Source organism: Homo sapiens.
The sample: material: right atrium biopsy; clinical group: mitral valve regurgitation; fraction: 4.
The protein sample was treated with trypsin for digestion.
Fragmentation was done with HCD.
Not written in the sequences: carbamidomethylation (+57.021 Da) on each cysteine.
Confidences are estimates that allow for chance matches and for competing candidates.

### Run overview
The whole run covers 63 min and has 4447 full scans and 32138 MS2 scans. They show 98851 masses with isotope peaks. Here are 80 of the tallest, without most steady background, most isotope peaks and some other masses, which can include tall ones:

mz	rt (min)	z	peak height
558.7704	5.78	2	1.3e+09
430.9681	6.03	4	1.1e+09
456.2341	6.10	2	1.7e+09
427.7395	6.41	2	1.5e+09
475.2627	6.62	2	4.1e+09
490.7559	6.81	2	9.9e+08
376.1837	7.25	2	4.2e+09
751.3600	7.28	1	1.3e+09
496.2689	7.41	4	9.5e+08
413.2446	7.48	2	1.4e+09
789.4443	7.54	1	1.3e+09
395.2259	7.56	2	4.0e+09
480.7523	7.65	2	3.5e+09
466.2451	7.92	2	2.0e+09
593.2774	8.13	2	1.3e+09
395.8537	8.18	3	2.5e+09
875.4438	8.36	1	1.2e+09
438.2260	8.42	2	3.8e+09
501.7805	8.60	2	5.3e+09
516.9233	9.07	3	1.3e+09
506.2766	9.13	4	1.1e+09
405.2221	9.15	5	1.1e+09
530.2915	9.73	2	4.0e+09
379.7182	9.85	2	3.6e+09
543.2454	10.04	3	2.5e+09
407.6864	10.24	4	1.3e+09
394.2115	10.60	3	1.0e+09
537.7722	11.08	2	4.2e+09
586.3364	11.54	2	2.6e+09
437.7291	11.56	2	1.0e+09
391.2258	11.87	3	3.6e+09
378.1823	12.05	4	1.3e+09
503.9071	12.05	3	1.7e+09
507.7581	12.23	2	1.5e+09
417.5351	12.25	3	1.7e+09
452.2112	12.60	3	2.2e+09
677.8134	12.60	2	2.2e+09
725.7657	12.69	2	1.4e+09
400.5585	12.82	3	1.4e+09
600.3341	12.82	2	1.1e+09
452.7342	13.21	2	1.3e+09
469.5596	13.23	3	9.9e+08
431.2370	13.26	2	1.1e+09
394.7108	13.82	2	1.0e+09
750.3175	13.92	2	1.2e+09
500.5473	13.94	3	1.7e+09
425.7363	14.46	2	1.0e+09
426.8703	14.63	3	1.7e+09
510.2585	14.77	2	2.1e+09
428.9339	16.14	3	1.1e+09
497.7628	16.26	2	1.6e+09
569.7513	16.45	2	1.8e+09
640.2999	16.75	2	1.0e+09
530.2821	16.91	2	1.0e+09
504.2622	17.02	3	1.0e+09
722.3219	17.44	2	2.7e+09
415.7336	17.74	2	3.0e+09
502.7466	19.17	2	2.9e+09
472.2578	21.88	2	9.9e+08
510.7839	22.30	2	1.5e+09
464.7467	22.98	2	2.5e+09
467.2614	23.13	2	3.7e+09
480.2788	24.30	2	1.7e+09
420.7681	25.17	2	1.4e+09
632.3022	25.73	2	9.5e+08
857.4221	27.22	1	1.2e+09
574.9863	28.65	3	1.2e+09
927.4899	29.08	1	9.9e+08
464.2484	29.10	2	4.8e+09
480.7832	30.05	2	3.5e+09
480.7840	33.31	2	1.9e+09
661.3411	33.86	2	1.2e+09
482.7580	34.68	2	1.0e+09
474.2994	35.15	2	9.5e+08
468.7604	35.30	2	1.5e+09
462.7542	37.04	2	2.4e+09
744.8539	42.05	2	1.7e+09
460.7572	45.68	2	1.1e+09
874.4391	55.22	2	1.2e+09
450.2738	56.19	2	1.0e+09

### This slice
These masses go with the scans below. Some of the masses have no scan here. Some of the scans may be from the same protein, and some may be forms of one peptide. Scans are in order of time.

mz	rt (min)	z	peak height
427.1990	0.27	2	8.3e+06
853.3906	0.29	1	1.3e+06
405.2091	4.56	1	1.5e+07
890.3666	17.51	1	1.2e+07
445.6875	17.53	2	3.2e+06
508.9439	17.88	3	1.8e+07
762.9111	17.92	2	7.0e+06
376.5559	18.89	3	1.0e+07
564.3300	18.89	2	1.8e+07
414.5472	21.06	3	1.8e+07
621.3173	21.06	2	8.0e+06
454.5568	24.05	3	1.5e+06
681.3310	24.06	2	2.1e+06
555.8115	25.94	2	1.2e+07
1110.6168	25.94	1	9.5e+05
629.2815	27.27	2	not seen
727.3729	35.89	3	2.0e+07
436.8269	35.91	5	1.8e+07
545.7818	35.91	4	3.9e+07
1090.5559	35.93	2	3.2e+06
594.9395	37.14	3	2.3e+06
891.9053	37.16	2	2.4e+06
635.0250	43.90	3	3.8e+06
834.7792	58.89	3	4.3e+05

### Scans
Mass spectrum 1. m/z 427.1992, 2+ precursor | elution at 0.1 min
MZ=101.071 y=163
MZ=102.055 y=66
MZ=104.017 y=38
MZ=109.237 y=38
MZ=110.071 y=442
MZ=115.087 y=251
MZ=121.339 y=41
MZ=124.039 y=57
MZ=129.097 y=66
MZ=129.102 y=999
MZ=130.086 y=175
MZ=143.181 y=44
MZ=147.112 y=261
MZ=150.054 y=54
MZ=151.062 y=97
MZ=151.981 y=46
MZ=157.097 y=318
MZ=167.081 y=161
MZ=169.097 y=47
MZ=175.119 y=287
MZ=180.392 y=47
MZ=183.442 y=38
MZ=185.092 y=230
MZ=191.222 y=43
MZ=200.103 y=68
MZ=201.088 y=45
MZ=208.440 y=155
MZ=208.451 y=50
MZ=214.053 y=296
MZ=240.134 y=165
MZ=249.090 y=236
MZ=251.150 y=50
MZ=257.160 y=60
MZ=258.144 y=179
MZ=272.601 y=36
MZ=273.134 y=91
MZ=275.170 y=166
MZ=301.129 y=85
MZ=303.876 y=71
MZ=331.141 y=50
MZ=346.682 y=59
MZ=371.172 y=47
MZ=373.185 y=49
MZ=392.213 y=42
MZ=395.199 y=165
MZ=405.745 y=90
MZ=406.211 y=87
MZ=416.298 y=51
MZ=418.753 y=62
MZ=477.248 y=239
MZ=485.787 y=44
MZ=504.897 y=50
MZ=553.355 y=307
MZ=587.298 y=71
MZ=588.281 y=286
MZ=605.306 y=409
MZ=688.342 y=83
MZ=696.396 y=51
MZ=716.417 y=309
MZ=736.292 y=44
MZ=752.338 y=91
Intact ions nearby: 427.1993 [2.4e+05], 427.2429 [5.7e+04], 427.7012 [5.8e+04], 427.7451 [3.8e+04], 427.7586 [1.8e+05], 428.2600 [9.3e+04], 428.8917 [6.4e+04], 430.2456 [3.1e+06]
Peak annotations: 147.112 [y1], 275.170 [y2], 406.211 [y3], 477.248 [y4], 605.306 [y5], 752.338 [y6], 249.090 [b2], 129.102 [y1-H2O], 130.086 [y1-NH3], 257.160 [y2-H2O], 258.144 [y2-NH3], 588.281 [y5-NH3], 688.342 [y6-CH4SO], 185.092 [b2-CH4SO], 395.199 [prec-CH4SO(2+)], 331.141 [int QAM], 101.071 [Imm-Q]
Best candidate: TM(ox)QAMQK
Probability correct: 99%

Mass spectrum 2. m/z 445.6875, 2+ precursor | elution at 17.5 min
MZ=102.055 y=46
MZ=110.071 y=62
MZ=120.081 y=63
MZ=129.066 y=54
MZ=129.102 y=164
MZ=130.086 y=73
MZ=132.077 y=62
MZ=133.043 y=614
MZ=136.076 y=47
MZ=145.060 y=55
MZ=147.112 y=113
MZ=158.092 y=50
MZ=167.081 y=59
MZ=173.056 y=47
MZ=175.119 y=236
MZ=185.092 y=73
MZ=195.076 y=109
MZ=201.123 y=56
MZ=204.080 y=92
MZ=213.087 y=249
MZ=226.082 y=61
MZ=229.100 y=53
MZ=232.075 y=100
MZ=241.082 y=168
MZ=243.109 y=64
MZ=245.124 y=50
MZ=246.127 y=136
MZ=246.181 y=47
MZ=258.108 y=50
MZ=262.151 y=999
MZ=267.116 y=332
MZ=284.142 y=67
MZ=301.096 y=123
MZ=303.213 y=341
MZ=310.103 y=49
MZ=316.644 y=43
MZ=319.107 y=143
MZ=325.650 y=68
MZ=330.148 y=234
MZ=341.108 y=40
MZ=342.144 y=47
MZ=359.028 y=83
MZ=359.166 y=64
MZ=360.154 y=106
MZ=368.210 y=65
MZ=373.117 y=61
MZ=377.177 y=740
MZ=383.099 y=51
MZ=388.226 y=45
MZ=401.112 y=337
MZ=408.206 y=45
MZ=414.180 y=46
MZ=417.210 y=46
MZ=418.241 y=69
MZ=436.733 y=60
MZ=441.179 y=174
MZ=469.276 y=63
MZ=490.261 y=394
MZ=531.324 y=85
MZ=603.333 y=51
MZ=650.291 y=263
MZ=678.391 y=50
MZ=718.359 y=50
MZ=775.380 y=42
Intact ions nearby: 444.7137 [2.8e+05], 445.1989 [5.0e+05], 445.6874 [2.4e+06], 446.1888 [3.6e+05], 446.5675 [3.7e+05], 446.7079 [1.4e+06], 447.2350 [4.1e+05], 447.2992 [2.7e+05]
Peak annotations: 175.119 [y1], 262.151 [y2], 377.177 [y3], 490.261 [y4], 650.291 [y5], 325.650 [y5(2+)], 241.082 [b2], 401.112 [b3], 158.092 [y1-NH3], 245.124 [y2-NH3], 359.166 [y3-H2O], 360.154 [y3-NH3], 316.644 [y5-H2O(2+)], 383.099 [b3-H2O], 213.087 [a2], 373.117 [a3], 102.055 [Imm-E], 133.043 [Imm-C(cam)]
Best candidate: (pyro)-QECLDSR
Probability correct: 99%

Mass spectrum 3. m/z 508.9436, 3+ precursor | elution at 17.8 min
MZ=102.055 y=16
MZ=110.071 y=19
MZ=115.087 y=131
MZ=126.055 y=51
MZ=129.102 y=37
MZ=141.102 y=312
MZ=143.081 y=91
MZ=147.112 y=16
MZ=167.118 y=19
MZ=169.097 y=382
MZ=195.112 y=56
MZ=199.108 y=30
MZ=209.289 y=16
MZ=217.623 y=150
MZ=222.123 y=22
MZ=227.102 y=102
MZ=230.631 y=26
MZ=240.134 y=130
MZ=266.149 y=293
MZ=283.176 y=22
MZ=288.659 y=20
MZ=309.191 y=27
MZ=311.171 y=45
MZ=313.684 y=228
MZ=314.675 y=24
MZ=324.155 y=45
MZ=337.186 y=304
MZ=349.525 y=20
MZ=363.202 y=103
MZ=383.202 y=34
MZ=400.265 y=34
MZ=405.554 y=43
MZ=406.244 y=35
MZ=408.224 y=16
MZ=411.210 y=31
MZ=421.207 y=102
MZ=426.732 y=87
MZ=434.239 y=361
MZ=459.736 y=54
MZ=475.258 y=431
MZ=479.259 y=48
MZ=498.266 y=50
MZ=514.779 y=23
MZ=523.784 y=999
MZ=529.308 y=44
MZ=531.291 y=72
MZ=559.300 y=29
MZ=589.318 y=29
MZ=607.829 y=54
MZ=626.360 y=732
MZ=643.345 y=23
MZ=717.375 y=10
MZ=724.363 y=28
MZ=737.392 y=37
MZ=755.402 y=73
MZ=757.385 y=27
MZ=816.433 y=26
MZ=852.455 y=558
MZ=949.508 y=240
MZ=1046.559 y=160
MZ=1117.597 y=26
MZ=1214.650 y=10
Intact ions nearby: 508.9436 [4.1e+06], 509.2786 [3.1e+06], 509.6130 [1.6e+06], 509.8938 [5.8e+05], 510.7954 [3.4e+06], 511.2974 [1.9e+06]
Peak annotations: 147.112 [y1], 400.265 [y3], 529.308 [y4], 626.360 [y5], 313.684 [y5(2+)], 755.402 [y6], 852.455 [y7], 426.732 [y7(2+)], 949.508 [y8], 475.258 [y8(2+)], 1046.559 [y9], 523.784 [y9(2+)], 1117.597 [y10], 559.300 [y10(2+)], 1214.650 [y11], 607.829 [y11(2+)], 643.345 [y12(2+)], 143.081 [b2], 240.134 [b3], 311.171 [b4], 408.224 [b5], 479.259 [b6], 129.102 [y1-H2O], 737.392 [y6-H2O], 514.779 [y9-H2O(2+)], 222.123 [b3-H2O], 115.087 [a2], 283.176 [a4], 141.102 [int AP-CO], 167.118 [int PP-CO], 169.097 [int AP], 195.112 [int PP], 199.108 [int PE-CO], 227.102 [int PE], 266.149 [int PAP], 324.155 [int PPE], 337.186 [int APAP], 363.202 [int PAPP], 383.202 [int PER], 421.207 [int PPPE], 434.239 [int PAPAP], 531.291 [int PAPAPP], 102.055 [Imm-E]
Best candidate: AAPAPAPPPEPERPK
Probability correct: 99%

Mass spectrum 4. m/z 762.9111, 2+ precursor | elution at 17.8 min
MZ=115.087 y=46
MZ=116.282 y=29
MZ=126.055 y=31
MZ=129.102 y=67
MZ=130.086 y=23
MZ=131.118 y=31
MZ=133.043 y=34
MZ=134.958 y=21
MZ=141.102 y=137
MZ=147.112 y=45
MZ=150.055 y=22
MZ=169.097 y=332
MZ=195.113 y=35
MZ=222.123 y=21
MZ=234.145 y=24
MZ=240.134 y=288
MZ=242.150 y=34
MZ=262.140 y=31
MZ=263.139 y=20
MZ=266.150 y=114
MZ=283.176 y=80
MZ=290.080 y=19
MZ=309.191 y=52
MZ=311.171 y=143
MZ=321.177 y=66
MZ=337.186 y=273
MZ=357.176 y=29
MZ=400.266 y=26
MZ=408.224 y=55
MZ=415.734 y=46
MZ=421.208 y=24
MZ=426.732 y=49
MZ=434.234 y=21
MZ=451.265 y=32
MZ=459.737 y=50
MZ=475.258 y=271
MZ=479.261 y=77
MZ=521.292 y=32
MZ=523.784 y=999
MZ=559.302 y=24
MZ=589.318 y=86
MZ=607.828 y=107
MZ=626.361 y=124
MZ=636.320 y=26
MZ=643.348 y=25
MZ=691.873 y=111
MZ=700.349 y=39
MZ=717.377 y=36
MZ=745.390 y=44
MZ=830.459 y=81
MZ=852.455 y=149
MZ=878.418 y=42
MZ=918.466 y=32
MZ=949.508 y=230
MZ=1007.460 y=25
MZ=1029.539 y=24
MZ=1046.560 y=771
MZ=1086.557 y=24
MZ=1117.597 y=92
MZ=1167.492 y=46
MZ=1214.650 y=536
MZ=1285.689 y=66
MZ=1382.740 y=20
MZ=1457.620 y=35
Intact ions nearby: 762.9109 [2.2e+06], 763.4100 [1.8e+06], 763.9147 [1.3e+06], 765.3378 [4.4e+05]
The same neutral mass as scan 3, at another charge and at about the same time. Shared peaks include that scan's y8(2+), y9, y9(2+), y10, y10(2+), y11, y11(2+) and y12(2+).
Peak annotations: 147.112 [y1], 400.266 [y3], 626.361 [y5], 852.455 [y7], 426.732 [y7(2+)], 949.508 [y8], 475.258 [y8(2+)], 1046.560 [y9], 523.784 [y9(2+)], 1117.597 [y10], 559.302 [y10(2+)], 1214.650 [y11], 607.828 [y11(2+)], 1285.689 [y12], 643.348 [y12(2+)], 1382.740 [y13], 691.873 [y13(2+)], 240.134 [b3], 311.171 [b4], 408.224 [b5], 479.261 [b6], 129.102 [y1-H2O], 130.086 [y1-NH3], 1029.539 [y9-NH3], 222.123 [b3-H2O], 115.087 [a2], 283.176 [a4], 451.265 [a6], 141.102 [int AP-CO], 169.097 [int AP], 195.113 [int PP], 266.150 [int PAP], 337.186 [int APAP], 421.208 [int PPPE]
Best candidate: AAPAPAPPPEPERPK
Probability correct: 99%

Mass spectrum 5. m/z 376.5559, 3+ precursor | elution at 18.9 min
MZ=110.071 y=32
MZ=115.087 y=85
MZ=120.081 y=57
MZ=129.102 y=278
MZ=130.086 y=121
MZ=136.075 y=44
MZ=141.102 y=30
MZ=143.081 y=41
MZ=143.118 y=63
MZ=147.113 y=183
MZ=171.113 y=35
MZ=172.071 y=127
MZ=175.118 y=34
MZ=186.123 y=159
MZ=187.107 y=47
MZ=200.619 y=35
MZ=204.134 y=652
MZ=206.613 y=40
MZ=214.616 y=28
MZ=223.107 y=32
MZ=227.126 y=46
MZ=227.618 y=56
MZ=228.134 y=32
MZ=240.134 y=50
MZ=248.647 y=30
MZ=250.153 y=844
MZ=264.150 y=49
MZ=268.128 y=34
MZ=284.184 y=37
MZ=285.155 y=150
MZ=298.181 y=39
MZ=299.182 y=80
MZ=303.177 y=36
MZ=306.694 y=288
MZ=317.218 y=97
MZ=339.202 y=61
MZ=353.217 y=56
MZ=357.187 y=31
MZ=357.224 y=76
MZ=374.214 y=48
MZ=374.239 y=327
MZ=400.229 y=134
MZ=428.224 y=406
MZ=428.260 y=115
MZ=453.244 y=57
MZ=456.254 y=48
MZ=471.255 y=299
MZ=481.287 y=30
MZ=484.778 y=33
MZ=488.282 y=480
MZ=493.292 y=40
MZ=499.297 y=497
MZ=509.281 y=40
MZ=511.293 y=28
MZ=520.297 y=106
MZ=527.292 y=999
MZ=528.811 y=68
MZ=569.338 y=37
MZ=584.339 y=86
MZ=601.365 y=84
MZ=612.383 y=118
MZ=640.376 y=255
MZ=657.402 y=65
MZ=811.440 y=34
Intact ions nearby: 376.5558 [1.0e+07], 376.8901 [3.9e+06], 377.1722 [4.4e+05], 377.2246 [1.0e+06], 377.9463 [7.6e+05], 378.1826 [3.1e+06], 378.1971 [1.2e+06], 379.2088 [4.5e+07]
Peak annotations: 147.113 [y1], 204.134 [y2], 317.218 [y3], 374.239 [y4], 488.282 [y5], 601.365 [y6], 493.292 [y9(2+)], 528.811 [y10(2+)], 143.081 [b2], 299.182 [b3], 428.224 [b4], 214.616 [b4(2+)], 527.292 [b5], 264.150 [b5(2+)], 640.376 [b6], 811.440 [b8], 129.102 [y1-H2O], 130.086 [y1-NH3], 186.123 [y2-H2O], 187.107 [y2-NH3], 471.255 [y5-NH3], 584.339 [y6-NH3], 484.778 [y9-NH3(2+)], 520.297 [y10-NH3(2+)], 509.281 [b5-H2O], 115.087 [a2], 400.229 [a4], 499.297 [a5], 612.383 [a6], 143.118 [int GL-CO], 171.113 [int GL], 172.071 [int NG], 228.134 [int LN], 285.155 [int LNG], 357.187 [int ARE], 456.254 [int AREV]
Best candidate: AAREVLNGLGK
Probability correct: 99%

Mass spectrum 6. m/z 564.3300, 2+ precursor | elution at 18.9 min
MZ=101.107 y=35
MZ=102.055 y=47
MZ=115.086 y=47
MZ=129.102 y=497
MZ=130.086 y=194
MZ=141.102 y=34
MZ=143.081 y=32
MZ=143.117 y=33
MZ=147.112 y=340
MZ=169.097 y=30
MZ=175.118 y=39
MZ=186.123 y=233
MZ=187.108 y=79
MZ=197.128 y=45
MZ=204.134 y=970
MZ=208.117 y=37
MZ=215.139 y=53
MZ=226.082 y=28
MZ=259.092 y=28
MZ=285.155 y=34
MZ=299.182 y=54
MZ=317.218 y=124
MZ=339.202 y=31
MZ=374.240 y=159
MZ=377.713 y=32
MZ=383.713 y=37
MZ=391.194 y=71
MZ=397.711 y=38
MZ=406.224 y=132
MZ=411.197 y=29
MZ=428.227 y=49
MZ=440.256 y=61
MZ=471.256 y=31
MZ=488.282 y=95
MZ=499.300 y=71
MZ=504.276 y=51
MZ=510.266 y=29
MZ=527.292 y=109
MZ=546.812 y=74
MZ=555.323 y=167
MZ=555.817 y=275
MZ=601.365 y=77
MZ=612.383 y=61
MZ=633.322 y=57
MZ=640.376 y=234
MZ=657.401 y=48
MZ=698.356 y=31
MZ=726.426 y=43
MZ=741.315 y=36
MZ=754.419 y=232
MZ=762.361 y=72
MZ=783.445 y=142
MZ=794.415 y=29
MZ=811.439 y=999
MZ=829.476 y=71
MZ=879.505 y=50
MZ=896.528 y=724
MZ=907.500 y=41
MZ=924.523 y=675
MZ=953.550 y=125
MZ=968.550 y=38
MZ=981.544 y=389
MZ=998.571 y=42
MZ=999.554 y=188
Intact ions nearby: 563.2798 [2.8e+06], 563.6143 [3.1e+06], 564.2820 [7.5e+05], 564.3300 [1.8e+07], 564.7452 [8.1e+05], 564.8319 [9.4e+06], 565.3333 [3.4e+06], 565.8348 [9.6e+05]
The same neutral mass as scan 5, at another charge and at about the same time. The peaks in common include scan 5's b6, b8, y1, y2, y3, y4, y5 and y6.
Peak annotations: 147.112 [y1], 204.134 [y2], 317.218 [y3], 374.240 [y4], 488.282 [y5], 601.365 [y6], 829.476 [y8], 143.081 [b2], 299.182 [b3], 428.227 [b4], 527.292 [b5], 640.376 [b6], 754.419 [b7], 377.713 [b7(2+)], 811.439 [b8], 406.224 [b8(2+)], 924.523 [b9], 981.544 [b10], 129.102 [y1-H2O], 130.086 [y1-NH3], 186.123 [y2-H2O], 187.108 [y2-NH3], 471.256 [y5-NH3], 968.550 [y9-NH3], 411.197 [b4-NH3], 510.266 [b5-NH3], 794.415 [b8-NH3], 397.711 [b8-NH3(2+)], 907.500 [b9-NH3], 115.086 [a2], 499.300 [a5], 612.383 [a6], 726.426 [a7], 783.445 [a8], 896.528 [a9], 953.550 [a10], 555.323 [prec-H2O(2+)], 555.817 [prec-NH3(2+)], 285.155 [int LNG], 101.107 [Imm-K], 102.055 [Imm-E]
Best candidate: AAREVLNGLGK
Probability correct: 99%

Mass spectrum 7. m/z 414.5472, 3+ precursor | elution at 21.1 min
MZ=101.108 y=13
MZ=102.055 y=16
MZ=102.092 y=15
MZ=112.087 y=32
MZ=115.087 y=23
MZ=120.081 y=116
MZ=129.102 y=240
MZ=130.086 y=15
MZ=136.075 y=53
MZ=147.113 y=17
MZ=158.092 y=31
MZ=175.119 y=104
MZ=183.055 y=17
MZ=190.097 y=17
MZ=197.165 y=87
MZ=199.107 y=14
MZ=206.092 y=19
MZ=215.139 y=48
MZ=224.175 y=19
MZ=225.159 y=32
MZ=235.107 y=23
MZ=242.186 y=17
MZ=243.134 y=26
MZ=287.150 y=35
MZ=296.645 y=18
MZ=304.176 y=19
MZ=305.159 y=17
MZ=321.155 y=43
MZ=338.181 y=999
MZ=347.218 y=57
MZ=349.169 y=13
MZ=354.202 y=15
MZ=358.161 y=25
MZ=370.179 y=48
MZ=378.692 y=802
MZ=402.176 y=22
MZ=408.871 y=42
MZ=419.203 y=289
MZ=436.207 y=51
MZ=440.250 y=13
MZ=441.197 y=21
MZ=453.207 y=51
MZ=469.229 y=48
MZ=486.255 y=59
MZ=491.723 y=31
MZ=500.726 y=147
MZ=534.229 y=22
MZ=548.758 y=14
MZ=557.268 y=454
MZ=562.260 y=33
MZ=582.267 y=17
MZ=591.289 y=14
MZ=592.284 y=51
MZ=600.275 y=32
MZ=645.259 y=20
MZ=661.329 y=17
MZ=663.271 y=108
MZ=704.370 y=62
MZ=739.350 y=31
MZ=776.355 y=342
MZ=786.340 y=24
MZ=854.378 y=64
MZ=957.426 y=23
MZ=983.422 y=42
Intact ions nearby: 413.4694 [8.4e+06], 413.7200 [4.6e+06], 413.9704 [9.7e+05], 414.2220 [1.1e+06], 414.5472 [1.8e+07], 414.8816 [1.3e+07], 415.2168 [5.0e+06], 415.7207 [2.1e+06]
Peak annotations: 175.119 [y1], 338.181 [y2], 453.207 [y3], 305.159 [y4(2+)], 378.692 [y5(2+)], 436.207 [y6(2+)], 500.726 [y7(2+)], 557.268 [y8(2+)], 242.186 [b2], 486.255 [b4], 158.092 [y1-NH3], 321.155 [y2-NH3], 592.284 [y4-NH3], 296.645 [y4-NH3(2+)], 739.350 [y5-NH3], 370.179 [y5-NH3(2+)], 854.378 [y6-NH3], 983.422 [y7-NH3], 491.723 [y7-H2O(2+)], 548.758 [y8-NH3(2+)], 224.175 [b2-H2O], 225.159 [b2-NH3], 354.202 [b3-NH3], 469.229 [b4-NH3], 101.108 [a1], 408.871 [prec-NH3(3+)], 215.139 [int LE-CO], 243.134 [int LE], 304.176 [int FR], 358.161 [int LED], 419.203 [int DFR], 534.229 [int DFRD], 582.267 [int FRDY], 102.055 [Imm-E], 112.087 [Imm-R-NH3], 120.081 [Imm-F], 136.075 [Imm-Y]
Best candidate: KLEDFRDYR
Probability correct: 99%

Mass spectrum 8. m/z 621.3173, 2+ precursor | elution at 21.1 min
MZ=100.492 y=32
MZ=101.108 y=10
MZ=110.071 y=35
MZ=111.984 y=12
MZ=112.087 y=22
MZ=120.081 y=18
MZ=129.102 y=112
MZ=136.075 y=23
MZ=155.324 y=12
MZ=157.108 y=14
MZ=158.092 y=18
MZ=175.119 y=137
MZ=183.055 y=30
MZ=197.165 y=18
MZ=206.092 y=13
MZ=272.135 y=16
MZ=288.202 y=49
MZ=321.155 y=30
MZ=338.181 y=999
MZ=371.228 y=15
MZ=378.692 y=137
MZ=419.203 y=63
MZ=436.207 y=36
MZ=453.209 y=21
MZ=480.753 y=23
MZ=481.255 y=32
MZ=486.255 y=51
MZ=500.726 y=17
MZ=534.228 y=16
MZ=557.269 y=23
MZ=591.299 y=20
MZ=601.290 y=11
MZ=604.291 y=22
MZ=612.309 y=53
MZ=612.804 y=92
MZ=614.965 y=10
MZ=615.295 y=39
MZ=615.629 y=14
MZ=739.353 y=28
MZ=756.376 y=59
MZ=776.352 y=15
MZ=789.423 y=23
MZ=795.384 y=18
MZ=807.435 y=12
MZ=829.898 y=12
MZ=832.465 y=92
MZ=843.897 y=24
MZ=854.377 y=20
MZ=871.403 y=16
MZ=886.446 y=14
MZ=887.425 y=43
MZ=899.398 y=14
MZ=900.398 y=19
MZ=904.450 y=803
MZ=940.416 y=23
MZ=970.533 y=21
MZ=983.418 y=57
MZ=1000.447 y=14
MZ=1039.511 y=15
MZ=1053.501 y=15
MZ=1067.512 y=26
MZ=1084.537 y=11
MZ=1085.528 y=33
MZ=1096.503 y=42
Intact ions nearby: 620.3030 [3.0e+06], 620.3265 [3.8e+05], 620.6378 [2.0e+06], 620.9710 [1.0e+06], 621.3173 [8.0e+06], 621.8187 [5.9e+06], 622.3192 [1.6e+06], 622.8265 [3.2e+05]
The same neutral mass as scan 7, in a different charge state and at about the same time. The peaks in common include scan 7's b4, y1, y2, y3, y5(2+), y6(2+), y7(2+) and y8(2+).
Peak annotations: 175.119 [y1], 338.181 [y2], 453.209 [y3], 756.376 [y5], 378.692 [y5(2+)], 871.403 [y6], 436.207 [y6(2+)], 1000.447 [y7], 500.726 [y7(2+)], 557.269 [y8(2+)], 371.228 [b3], 486.255 [b4], 789.423 [b6], 904.450 [b7], 1067.512 [b8], 157.108 [y1-H2O], 158.092 [y1-NH3], 321.155 [y2-NH3], 591.299 [y4-H2O], 739.353 [y5-NH3], 854.377 [y6-NH3], 983.418 [y7-NH3], 1096.503 [y8-NH3], 886.446 [b7-H2O], 887.425 [b7-NH3], 101.108 [a1], 1039.511 [a8], 612.309 [prec-H2O(2+)], 612.804 [prec-NH3(2+)], 272.135 [int RD], 419.203 [int DFR], 534.228 [int DFRD], 112.087 [Imm-R-NH3], 120.081 [Imm-F], 136.075 [Imm-Y]
Best candidate: KLEDFRDYR
Probability correct: 99%

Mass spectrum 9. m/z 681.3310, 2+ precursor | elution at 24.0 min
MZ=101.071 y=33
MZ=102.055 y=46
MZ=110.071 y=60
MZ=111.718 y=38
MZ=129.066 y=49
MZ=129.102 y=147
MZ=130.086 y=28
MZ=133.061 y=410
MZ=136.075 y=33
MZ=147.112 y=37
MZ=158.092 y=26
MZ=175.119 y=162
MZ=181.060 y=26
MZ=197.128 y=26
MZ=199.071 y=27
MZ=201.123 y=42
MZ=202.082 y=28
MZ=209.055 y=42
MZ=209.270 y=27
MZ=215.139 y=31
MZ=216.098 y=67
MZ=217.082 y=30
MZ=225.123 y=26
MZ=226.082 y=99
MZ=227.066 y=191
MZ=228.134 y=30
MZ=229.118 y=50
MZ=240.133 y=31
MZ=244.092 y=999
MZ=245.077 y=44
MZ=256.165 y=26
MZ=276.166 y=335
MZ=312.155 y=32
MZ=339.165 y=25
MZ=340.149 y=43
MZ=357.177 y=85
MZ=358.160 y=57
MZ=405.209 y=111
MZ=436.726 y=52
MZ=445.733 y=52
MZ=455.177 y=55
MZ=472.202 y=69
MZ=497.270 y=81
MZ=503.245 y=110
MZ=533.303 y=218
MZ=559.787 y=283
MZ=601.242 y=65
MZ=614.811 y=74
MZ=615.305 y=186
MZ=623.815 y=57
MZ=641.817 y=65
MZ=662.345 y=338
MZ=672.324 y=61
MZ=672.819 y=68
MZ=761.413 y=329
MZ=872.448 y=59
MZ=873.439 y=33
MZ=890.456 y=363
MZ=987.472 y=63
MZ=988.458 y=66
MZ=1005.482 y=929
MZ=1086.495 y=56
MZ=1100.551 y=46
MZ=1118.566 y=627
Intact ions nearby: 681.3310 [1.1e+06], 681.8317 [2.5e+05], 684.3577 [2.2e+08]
Peak annotations: 175.119 [y1], 276.166 [y2], 405.209 [y3], 533.303 [y4], 662.345 [y5], 761.413 [y6], 890.456 [y7], 445.733 [y7(2+)], 1005.482 [y8], 503.245 [y8(2+)], 1118.566 [y9], 559.787 [y9(2+)], 623.815 [y10(2+)], 244.092 [b2], 357.177 [b3], 472.202 [b4], 601.242 [b5], 1086.495 [b9], 158.092 [y1-NH3], 872.448 [y7-H2O], 436.726 [y7-H2O(2+)], 987.472 [y8-H2O], 988.458 [y8-NH3], 1100.551 [y9-H2O], 614.811 [y10-H2O(2+)], 615.305 [y10-NH3(2+)], 226.082 [b2-H2O], 227.066 [b2-NH3], 339.165 [b3-H2O], 340.149 [b3-NH3], 455.177 [b4-NH3], 216.098 [a2], 672.324 [prec-H2O(2+)], 672.819 [prec-NH3(2+)], 201.123 [int LD-CO], 217.082 [int DE-CO], 229.118 [int LD], 245.077 [int DE], 358.160 [int LDE], 101.071 [Imm-Q], 102.055 [Imm-E]
Best candidate: DQLDEVEKETR
Probability correct: 99%

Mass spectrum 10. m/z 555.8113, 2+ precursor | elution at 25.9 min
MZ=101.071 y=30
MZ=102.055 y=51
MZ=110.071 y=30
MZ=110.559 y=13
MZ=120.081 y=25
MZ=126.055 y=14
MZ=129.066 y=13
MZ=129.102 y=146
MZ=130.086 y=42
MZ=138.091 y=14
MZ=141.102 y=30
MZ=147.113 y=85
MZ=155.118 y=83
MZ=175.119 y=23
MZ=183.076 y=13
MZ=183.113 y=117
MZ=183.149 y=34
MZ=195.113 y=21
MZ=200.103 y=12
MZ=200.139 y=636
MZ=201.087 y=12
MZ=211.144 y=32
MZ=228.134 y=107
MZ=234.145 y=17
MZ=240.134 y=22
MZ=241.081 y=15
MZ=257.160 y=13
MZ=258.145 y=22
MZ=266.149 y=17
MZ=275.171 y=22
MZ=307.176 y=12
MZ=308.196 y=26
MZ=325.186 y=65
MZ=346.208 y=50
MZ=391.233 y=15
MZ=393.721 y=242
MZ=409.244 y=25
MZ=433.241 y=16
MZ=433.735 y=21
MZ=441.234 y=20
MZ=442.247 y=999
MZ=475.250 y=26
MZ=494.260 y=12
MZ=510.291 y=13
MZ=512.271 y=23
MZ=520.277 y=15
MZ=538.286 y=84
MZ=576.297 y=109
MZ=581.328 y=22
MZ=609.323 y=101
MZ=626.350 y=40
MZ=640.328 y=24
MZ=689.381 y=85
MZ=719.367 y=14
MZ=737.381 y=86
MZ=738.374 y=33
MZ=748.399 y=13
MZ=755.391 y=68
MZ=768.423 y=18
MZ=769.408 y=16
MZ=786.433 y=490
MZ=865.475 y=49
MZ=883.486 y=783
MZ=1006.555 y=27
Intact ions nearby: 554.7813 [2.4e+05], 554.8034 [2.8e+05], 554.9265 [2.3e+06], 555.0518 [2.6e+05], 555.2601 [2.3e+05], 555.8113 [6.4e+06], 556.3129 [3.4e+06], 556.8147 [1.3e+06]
Peak annotations: 147.113 [y1], 275.171 [y2], 346.208 [y3], 475.250 [y4], 576.297 [y5], 689.381 [y6], 786.433 [y7], 393.721 [y7(2+)], 883.486 [y8], 442.247 [y8(2+)], 228.134 [b2], 325.186 [b3], 129.102 [y1-H2O], 130.086 [y1-NH3], 257.160 [y2-H2O], 258.145 [y2-NH3], 768.423 [y7-H2O], 769.408 [y7-NH3], 865.475 [y8-H2O], 433.241 [y8-H2O(2+)], 433.735 [y8-NH3(2+)], 307.176 [b3-H2O], 200.139 [a2], 183.076 [int EA-H2O], 183.149 [int LP-CO], 195.113 [int PP], 200.103 [int AQ], 201.087 [int EA], 211.144 [int LP], 308.196 [int LPP], 409.244 [int PPLT], 441.234 [int PLTE], 512.271 [int PLTEA], 538.286 [int PPLTE], 609.323 [int PPLTEA], 640.328 [int PLTEAQ], 101.071 [Imm-Q], 102.055 [Imm-E]
Best candidate: NLPPLTEAQK
Probability correct: 99%

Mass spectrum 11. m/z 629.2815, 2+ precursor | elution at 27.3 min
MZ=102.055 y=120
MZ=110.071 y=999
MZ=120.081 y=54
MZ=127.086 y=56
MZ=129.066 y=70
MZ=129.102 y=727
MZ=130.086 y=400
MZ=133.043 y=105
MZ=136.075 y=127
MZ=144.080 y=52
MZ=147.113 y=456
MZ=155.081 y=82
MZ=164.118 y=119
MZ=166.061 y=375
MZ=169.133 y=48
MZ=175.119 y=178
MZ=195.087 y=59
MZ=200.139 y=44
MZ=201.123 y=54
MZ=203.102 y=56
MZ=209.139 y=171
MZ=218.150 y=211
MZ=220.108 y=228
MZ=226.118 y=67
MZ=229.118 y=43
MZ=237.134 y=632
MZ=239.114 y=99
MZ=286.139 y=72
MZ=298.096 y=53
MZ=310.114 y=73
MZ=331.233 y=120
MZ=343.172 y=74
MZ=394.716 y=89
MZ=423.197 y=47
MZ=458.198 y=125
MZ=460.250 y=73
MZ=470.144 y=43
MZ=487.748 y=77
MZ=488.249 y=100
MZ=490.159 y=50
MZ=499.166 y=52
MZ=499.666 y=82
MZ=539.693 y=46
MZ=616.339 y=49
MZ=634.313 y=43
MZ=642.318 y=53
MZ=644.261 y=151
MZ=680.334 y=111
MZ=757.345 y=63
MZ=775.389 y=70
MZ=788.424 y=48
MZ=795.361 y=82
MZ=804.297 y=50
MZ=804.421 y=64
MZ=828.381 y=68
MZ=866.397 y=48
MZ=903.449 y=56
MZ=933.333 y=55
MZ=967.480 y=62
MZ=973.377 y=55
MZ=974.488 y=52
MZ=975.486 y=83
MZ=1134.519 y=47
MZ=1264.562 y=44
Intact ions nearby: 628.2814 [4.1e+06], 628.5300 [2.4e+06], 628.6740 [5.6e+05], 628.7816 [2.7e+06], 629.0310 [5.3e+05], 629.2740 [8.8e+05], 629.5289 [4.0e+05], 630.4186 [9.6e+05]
Peak annotations: nothing assigned
Best candidate: no peptide assigned

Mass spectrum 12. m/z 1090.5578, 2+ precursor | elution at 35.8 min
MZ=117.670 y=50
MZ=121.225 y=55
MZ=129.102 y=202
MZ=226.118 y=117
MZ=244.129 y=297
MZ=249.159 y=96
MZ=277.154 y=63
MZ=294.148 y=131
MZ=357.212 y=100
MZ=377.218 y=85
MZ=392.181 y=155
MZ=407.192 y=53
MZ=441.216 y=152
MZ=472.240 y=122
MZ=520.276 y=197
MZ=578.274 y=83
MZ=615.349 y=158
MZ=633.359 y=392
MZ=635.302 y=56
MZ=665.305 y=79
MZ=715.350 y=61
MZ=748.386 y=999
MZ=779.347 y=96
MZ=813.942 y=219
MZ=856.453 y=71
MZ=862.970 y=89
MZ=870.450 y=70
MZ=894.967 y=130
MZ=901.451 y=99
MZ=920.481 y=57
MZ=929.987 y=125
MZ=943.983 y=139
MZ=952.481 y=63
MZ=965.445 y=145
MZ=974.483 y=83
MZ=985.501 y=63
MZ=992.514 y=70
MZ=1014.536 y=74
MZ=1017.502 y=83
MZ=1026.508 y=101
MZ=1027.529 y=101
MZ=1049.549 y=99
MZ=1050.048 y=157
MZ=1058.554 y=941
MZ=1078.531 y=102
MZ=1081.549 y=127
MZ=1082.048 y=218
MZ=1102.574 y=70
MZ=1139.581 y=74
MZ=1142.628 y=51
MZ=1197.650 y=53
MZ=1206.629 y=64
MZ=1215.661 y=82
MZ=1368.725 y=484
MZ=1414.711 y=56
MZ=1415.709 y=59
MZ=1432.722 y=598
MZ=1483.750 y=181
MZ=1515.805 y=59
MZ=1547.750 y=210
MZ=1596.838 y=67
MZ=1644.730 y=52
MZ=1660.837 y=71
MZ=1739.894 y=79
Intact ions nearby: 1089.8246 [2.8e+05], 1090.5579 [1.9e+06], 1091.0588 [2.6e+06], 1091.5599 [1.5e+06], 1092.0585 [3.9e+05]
Peak annotations: 294.148 [y2], 441.216 [y3], 578.274 [y4], 665.305 [y5], 779.347 [y6], 965.445 [y8], 1078.531 [y9], 1206.629 [y10], 1432.722 [y12], 1547.750 [y13], 1660.837 [y14], 894.967 [y15(2+)], 952.481 [y16(2+)], 277.154 [b2], 392.181 [b3], 520.276 [b4], 633.359 [b5], 748.386 [b6], 974.483 [b8], 1102.574 [b9], 1215.661 [b10], 1515.805 [b13], 1739.894 [b15], 870.450 [b15(2+)], 943.983 [b16(2+)], 1017.502 [b17(2+)], 129.102 [y1-H2O], 377.218 [y3-CH4SO], 715.350 [y6-CH4SO], 901.451 [y8-CH4SO], 1014.536 [y9-CH4SO], 1142.628 [y10-CH4SO], 1368.725 [y12-CH4SO], 1414.711 [y12-H2O], 1415.709 [y12-NH3], 1483.750 [y13-CH4SO], 1596.838 [y14-CH4SO], 862.970 [y15-CH4SO(2+)], 920.481 [y16-CH4SO(2+)], 615.349 [b5-H2O], 1197.650 [b10-H2O], 249.159 [a2], 1058.554 [prec-CH4SO(2+)], 1081.549 [prec-H2O(2+)], 1082.048 [prec-NH3(2+)], 244.129 [int DK], 357.212 [int DKI], 407.192 [int YDK], 472.240 [int DKID]
Best candidate: LYDKIDPEKLSVNSHFM(ox)K
Probability correct: 99%

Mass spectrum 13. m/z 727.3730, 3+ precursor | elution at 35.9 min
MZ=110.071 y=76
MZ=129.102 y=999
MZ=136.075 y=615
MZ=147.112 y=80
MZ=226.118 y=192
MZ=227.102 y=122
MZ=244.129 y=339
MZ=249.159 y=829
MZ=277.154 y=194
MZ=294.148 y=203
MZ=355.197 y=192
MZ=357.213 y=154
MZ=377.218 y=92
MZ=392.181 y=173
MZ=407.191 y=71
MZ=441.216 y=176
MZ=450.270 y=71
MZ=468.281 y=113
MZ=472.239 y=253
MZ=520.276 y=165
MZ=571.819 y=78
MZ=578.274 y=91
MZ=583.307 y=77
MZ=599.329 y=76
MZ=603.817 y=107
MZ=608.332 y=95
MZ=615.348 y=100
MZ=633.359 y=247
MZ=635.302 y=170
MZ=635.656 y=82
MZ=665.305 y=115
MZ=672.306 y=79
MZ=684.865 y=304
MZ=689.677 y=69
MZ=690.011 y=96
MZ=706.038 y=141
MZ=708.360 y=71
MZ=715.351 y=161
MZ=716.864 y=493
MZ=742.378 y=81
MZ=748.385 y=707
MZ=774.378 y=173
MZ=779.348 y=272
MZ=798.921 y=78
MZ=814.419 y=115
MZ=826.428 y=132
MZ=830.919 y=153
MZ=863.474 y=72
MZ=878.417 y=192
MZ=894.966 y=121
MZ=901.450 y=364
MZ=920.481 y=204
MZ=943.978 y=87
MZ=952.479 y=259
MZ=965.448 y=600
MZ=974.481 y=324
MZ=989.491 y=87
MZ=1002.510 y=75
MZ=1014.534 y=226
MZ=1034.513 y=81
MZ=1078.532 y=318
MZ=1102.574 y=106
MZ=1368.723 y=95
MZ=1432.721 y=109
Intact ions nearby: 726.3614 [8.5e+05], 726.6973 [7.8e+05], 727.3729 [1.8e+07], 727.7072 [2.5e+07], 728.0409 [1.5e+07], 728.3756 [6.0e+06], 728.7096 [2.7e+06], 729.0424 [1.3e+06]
The same neutral mass as scan 12, in a different charge state and at about the same time. Shared peaks include scan 12's y4, y5, y6, y8, y9, y12, y15(2+) and y16(2+).
Peak annotations: 147.112 [y1], 294.148 [y2], 441.216 [y3], 578.274 [y4], 665.305 [y5], 779.348 [y6], 878.417 [y7], 965.448 [y8], 1078.532 [y9], 603.817 [y10(2+)], 1432.721 [y12], 716.864 [y12(2+)], 774.378 [y13(2+)], 830.919 [y14(2+)], 894.966 [y15(2+)], 952.479 [y16(2+)], 689.677 [y17(3+)], 277.154 [b2], 392.181 [b3], 520.276 [b4], 633.359 [b5], 748.385 [b6], 974.481 [b8], 1102.574 [b9], 608.332 [b10(2+)], 943.978 [b16(2+)], 129.102 [y1-H2O], 377.218 [y3-CH4SO], 715.351 [y6-CH4SO], 814.419 [y7-CH4SO], 901.450 [y8-CH4SO], 1014.534 [y9-CH4SO], 571.819 [y10-CH4SO(2+)], 1368.723 [y12-CH4SO], 684.865 [y12-CH4SO(2+)], 742.378 [y13-CH4SO(2+)], 798.921 [y14-CH4SO(2+)], 920.481 [y16-CH4SO(2+)], 615.348 [b5-H2O], 599.329 [b10-H2O(2+)], 249.159 [a2], 706.038 [prec-CH4SO(3+)], 227.102 [int PE], 244.129 [int DK], 355.197 [int PEK], 357.213 [int DKI], 407.191 [int YDK], 468.281 [int PEKL], 472.239 [int DKID], 110.071 [Imm-H], 136.075 [Imm-Y], 690.011 [y17(3+)+i]
Best candidate: LYDKIDPEKLSVNSHFM(ox)K
Probability correct: 99%

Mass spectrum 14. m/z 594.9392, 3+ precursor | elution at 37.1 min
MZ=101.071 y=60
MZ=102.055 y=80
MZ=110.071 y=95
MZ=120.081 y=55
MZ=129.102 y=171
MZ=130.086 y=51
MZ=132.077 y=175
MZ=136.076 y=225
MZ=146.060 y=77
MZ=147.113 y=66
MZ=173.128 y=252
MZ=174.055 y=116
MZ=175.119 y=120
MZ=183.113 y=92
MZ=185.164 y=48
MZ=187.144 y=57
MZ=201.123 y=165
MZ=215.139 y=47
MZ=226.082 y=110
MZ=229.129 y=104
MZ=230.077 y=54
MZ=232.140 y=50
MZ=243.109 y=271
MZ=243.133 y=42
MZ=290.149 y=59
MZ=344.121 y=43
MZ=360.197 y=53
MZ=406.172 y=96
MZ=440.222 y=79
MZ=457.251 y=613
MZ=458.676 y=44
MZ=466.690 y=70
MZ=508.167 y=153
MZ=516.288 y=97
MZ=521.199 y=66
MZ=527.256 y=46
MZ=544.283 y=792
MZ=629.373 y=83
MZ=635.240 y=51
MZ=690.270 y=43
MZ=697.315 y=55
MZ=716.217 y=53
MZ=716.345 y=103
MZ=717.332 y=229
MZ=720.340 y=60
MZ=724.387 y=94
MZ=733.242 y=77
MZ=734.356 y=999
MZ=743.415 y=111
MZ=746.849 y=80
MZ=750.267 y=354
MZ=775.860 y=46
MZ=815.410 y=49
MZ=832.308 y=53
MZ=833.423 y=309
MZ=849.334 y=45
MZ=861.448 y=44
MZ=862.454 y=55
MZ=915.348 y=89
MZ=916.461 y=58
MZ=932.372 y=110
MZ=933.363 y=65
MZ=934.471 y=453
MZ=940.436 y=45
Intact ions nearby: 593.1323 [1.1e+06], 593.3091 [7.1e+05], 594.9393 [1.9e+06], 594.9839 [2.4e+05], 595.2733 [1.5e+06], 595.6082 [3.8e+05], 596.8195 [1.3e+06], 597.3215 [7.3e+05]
Peak annotations: 175.119 [y1], 232.140 [y2], 360.197 [y3], 457.251 [y4], 229.129 [y4(2+)], 544.283 [y5], 734.356 [y6], 833.423 [y7], 934.471 [y8], 243.109 [b2], 406.172 [b3], 521.199 [b4], 635.240 [b5], 750.267 [b6], 849.334 [b7], 440.222 [y4-NH3], 527.256 [y5-NH3], 716.345 [y6-H2O], 717.332 [y6-NH3], 815.410 [y7-H2O], 916.461 [y8-H2O], 226.082 [b2-NH3], 733.242 [b6-NH3], 832.308 [b7-NH3], 932.372 [b8-H2O], 933.363 [b8-NH3], 173.128 [int VT-CO], 183.113 [int VT-H2O], 201.123 [int VT], 230.077 [int DN], 290.149 [int VW(kyn)], 508.167 [int YDND], 101.071 [Imm-Q], 136.076 [Imm-Y]
Best candidate: NQYDNDVTVW(kyn)SPQGR
Probability correct: 90%

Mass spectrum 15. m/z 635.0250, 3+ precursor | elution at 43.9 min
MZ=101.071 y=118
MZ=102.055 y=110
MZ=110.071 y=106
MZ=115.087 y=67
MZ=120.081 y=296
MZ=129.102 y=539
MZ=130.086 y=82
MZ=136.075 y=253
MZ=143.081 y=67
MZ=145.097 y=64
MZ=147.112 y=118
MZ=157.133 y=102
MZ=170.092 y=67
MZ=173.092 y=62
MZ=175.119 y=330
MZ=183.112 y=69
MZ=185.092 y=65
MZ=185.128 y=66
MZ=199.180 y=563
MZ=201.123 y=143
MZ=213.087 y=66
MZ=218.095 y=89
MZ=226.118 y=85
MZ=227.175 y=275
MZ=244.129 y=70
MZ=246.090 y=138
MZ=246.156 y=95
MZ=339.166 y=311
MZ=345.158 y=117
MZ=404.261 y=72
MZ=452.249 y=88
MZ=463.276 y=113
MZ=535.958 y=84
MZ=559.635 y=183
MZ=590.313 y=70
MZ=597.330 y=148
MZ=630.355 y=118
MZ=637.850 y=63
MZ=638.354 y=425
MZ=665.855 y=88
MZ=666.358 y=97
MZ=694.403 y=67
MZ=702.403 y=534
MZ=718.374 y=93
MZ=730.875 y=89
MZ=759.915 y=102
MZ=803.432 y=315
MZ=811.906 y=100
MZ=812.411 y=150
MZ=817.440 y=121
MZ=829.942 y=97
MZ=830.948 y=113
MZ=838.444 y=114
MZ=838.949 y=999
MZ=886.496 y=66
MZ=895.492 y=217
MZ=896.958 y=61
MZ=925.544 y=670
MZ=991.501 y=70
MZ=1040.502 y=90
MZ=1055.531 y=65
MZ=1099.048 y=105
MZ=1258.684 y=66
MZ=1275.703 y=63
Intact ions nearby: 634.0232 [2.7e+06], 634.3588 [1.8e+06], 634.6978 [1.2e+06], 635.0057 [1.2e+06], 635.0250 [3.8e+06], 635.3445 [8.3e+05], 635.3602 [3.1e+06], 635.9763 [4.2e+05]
Peak annotations: 175.119 [y1], 1275.703 [y10], 638.354 [y10(2+)], 759.915 [y12(2+)], 803.432 [y13(2+)], 535.958 [y13(3+)], 838.949 [y14(2+)], 559.635 [y14(3+)], 895.492 [y15(2+)], 597.330 [y15(3+)], 227.175 [b2], 1258.684 [y10-NH3], 829.942 [y14-H2O(2+)], 199.180 [a2], 157.133 [int LA-CO], 185.128 [int LA], 244.129 [int DK], 102.055 [Imm-E], 136.075 [Imm-Y]
Best candidate: ILASDKP(ox)YILAEELRR
Probability correct: 65%

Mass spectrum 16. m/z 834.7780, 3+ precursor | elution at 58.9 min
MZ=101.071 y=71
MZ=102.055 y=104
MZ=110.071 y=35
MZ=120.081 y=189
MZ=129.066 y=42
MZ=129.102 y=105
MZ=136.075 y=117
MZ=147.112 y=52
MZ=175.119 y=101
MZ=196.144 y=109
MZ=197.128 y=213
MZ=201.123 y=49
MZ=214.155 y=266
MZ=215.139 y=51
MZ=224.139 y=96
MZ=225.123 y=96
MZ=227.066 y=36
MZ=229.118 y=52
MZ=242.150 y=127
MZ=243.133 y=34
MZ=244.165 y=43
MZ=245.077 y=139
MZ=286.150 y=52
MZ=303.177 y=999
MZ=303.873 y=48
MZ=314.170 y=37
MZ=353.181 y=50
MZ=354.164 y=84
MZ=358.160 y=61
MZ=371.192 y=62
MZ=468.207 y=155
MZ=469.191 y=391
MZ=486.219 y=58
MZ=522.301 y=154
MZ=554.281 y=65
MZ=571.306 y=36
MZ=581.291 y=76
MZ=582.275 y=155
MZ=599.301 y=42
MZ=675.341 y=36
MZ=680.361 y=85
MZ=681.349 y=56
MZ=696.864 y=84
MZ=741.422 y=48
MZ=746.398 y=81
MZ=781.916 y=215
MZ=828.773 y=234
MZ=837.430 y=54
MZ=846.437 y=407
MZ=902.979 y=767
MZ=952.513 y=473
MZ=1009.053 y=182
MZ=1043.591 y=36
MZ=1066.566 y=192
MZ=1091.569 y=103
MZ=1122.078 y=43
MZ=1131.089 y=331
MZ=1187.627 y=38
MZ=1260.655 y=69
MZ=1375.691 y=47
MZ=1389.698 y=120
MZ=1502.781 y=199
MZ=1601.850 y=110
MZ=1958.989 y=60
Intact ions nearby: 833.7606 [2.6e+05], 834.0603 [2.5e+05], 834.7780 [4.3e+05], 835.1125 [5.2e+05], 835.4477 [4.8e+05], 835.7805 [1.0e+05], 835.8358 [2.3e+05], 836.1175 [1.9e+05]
Peak annotations: 175.119 [y1], 303.177 [y2], 675.341 [y6], 1043.591 [y9], 522.301 [y9(2+)], 696.864 [y12(2+)], 746.398 [y13(2+)], 781.916 [y14(2+)], 846.437 [y15(2+)], 902.979 [y16(2+)], 952.513 [y17(2+)], 1009.053 [y18(2+)], 1066.566 [y19(2+)], 1131.089 [y20(2+)], 1187.627 [y21(2+)], 242.150 [b2], 371.192 [b3], 486.219 [b4], 599.301 [b5], 286.150 [y2-NH3], 571.306 [y10-NH3(2+)], 1375.691 [y12-NH3], 837.430 [y15-H2O(2+)], 1122.078 [y20-H2O(2+)], 224.139 [b2-H2O], 225.123 [b2-NH3], 353.181 [b3-H2O], 354.164 [b3-NH3], 468.207 [b4-H2O], 469.191 [b4-NH3], 581.291 [b5-H2O], 582.275 [b5-NH3], 680.361 [b6-H2O], 681.349 [b6-NH3], 1091.569 [b20-H2O(2+)], 101.071 [a1], 214.155 [a2], 828.773 [prec-H2O(3+)], 201.123 [int SL], 215.139 [int LE-CO], 227.066 [int ED-H2O], 229.118 [int DL], 243.133 [int LE], 245.077 [int ED], 314.170 [int IEA], 358.160 [int LED], 102.055 [Imm-E], 136.075 [Imm-Y]
Best candidate: QLEDLVIEAVYADVLRGSLDQR
Probability correct: 99%

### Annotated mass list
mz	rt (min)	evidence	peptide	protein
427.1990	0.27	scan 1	TM(ox)QAMQK	ACTN2
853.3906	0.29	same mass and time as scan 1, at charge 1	TM(ox)QAMQK	ACTN2
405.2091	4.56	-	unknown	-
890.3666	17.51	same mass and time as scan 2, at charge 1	(pyro)-QECLDSR	PSMA1
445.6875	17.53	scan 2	(pyro)-QECLDSR	PSMA1
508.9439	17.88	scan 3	AAPAPAPPPEPERPK	MYL3
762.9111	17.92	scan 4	AAPAPAPPPEPERPK	MYL3
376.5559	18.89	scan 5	AAREVLNGLGK	MAOA
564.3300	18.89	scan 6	AAREVLNGLGK	MAOA
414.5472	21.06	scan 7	KLEDFRDYR	ACTN2 (or a close relative)
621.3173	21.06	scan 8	KLEDFRDYR	ACTN2 (or a close relative)
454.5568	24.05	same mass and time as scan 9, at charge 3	DQLDEVEKETR	ITSN1
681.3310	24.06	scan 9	DQLDEVEKETR	ITSN1
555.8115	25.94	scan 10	NLPPLTEAQK	COPS7A
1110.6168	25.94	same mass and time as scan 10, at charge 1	NLPPLTEAQK	COPS7A
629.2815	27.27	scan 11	unknown	-
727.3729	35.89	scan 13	LYDKIDPEKLSVNSHFM(ox)K	NDUFAB1
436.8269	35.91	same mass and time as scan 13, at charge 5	LYDKIDPEKLSVNSHFM(ox)K	NDUFAB1
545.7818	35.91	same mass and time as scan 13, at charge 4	LYDKIDPEKLSVNSHFM(ox)K	NDUFAB1
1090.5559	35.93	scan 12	LYDKIDPEKLSVNSHFM(ox)K	NDUFAB1
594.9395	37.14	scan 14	NQYDNDVTVW(kyn)SPQGR	PSMA1
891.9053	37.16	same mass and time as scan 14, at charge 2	NQYDNDVTVW(kyn)SPQGR	PSMA1
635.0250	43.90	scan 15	ILASDKP(ox)YILAEELRR (uncertain)	ACTN2, if the peptide is right
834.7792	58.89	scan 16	QLEDLVIEAVYADVLRGSLDQR	COPS7A

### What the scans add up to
- Scans 1, 7 and 8: 2 peptides of Alpha-actinin-2 (ACTN2, P35609). These scans cover residues 312-327 of its 894 residues. 1 of the peptides could also come from a close relative. Scan 15 may belong here too.
- Scans 2 and 14: 2 peptides of Proteasome subunit alpha type-1 (PSMA1, P25786). These scans cover residues 4-18 and 90-96 of its 263 residues.
- Scans 10 and 16: 2 peptides of COP9 signalosome complex subunit 7a (COPS7A, Q9UBW8). These scans cover residues 84-93 and 127-148 of its 275 residues.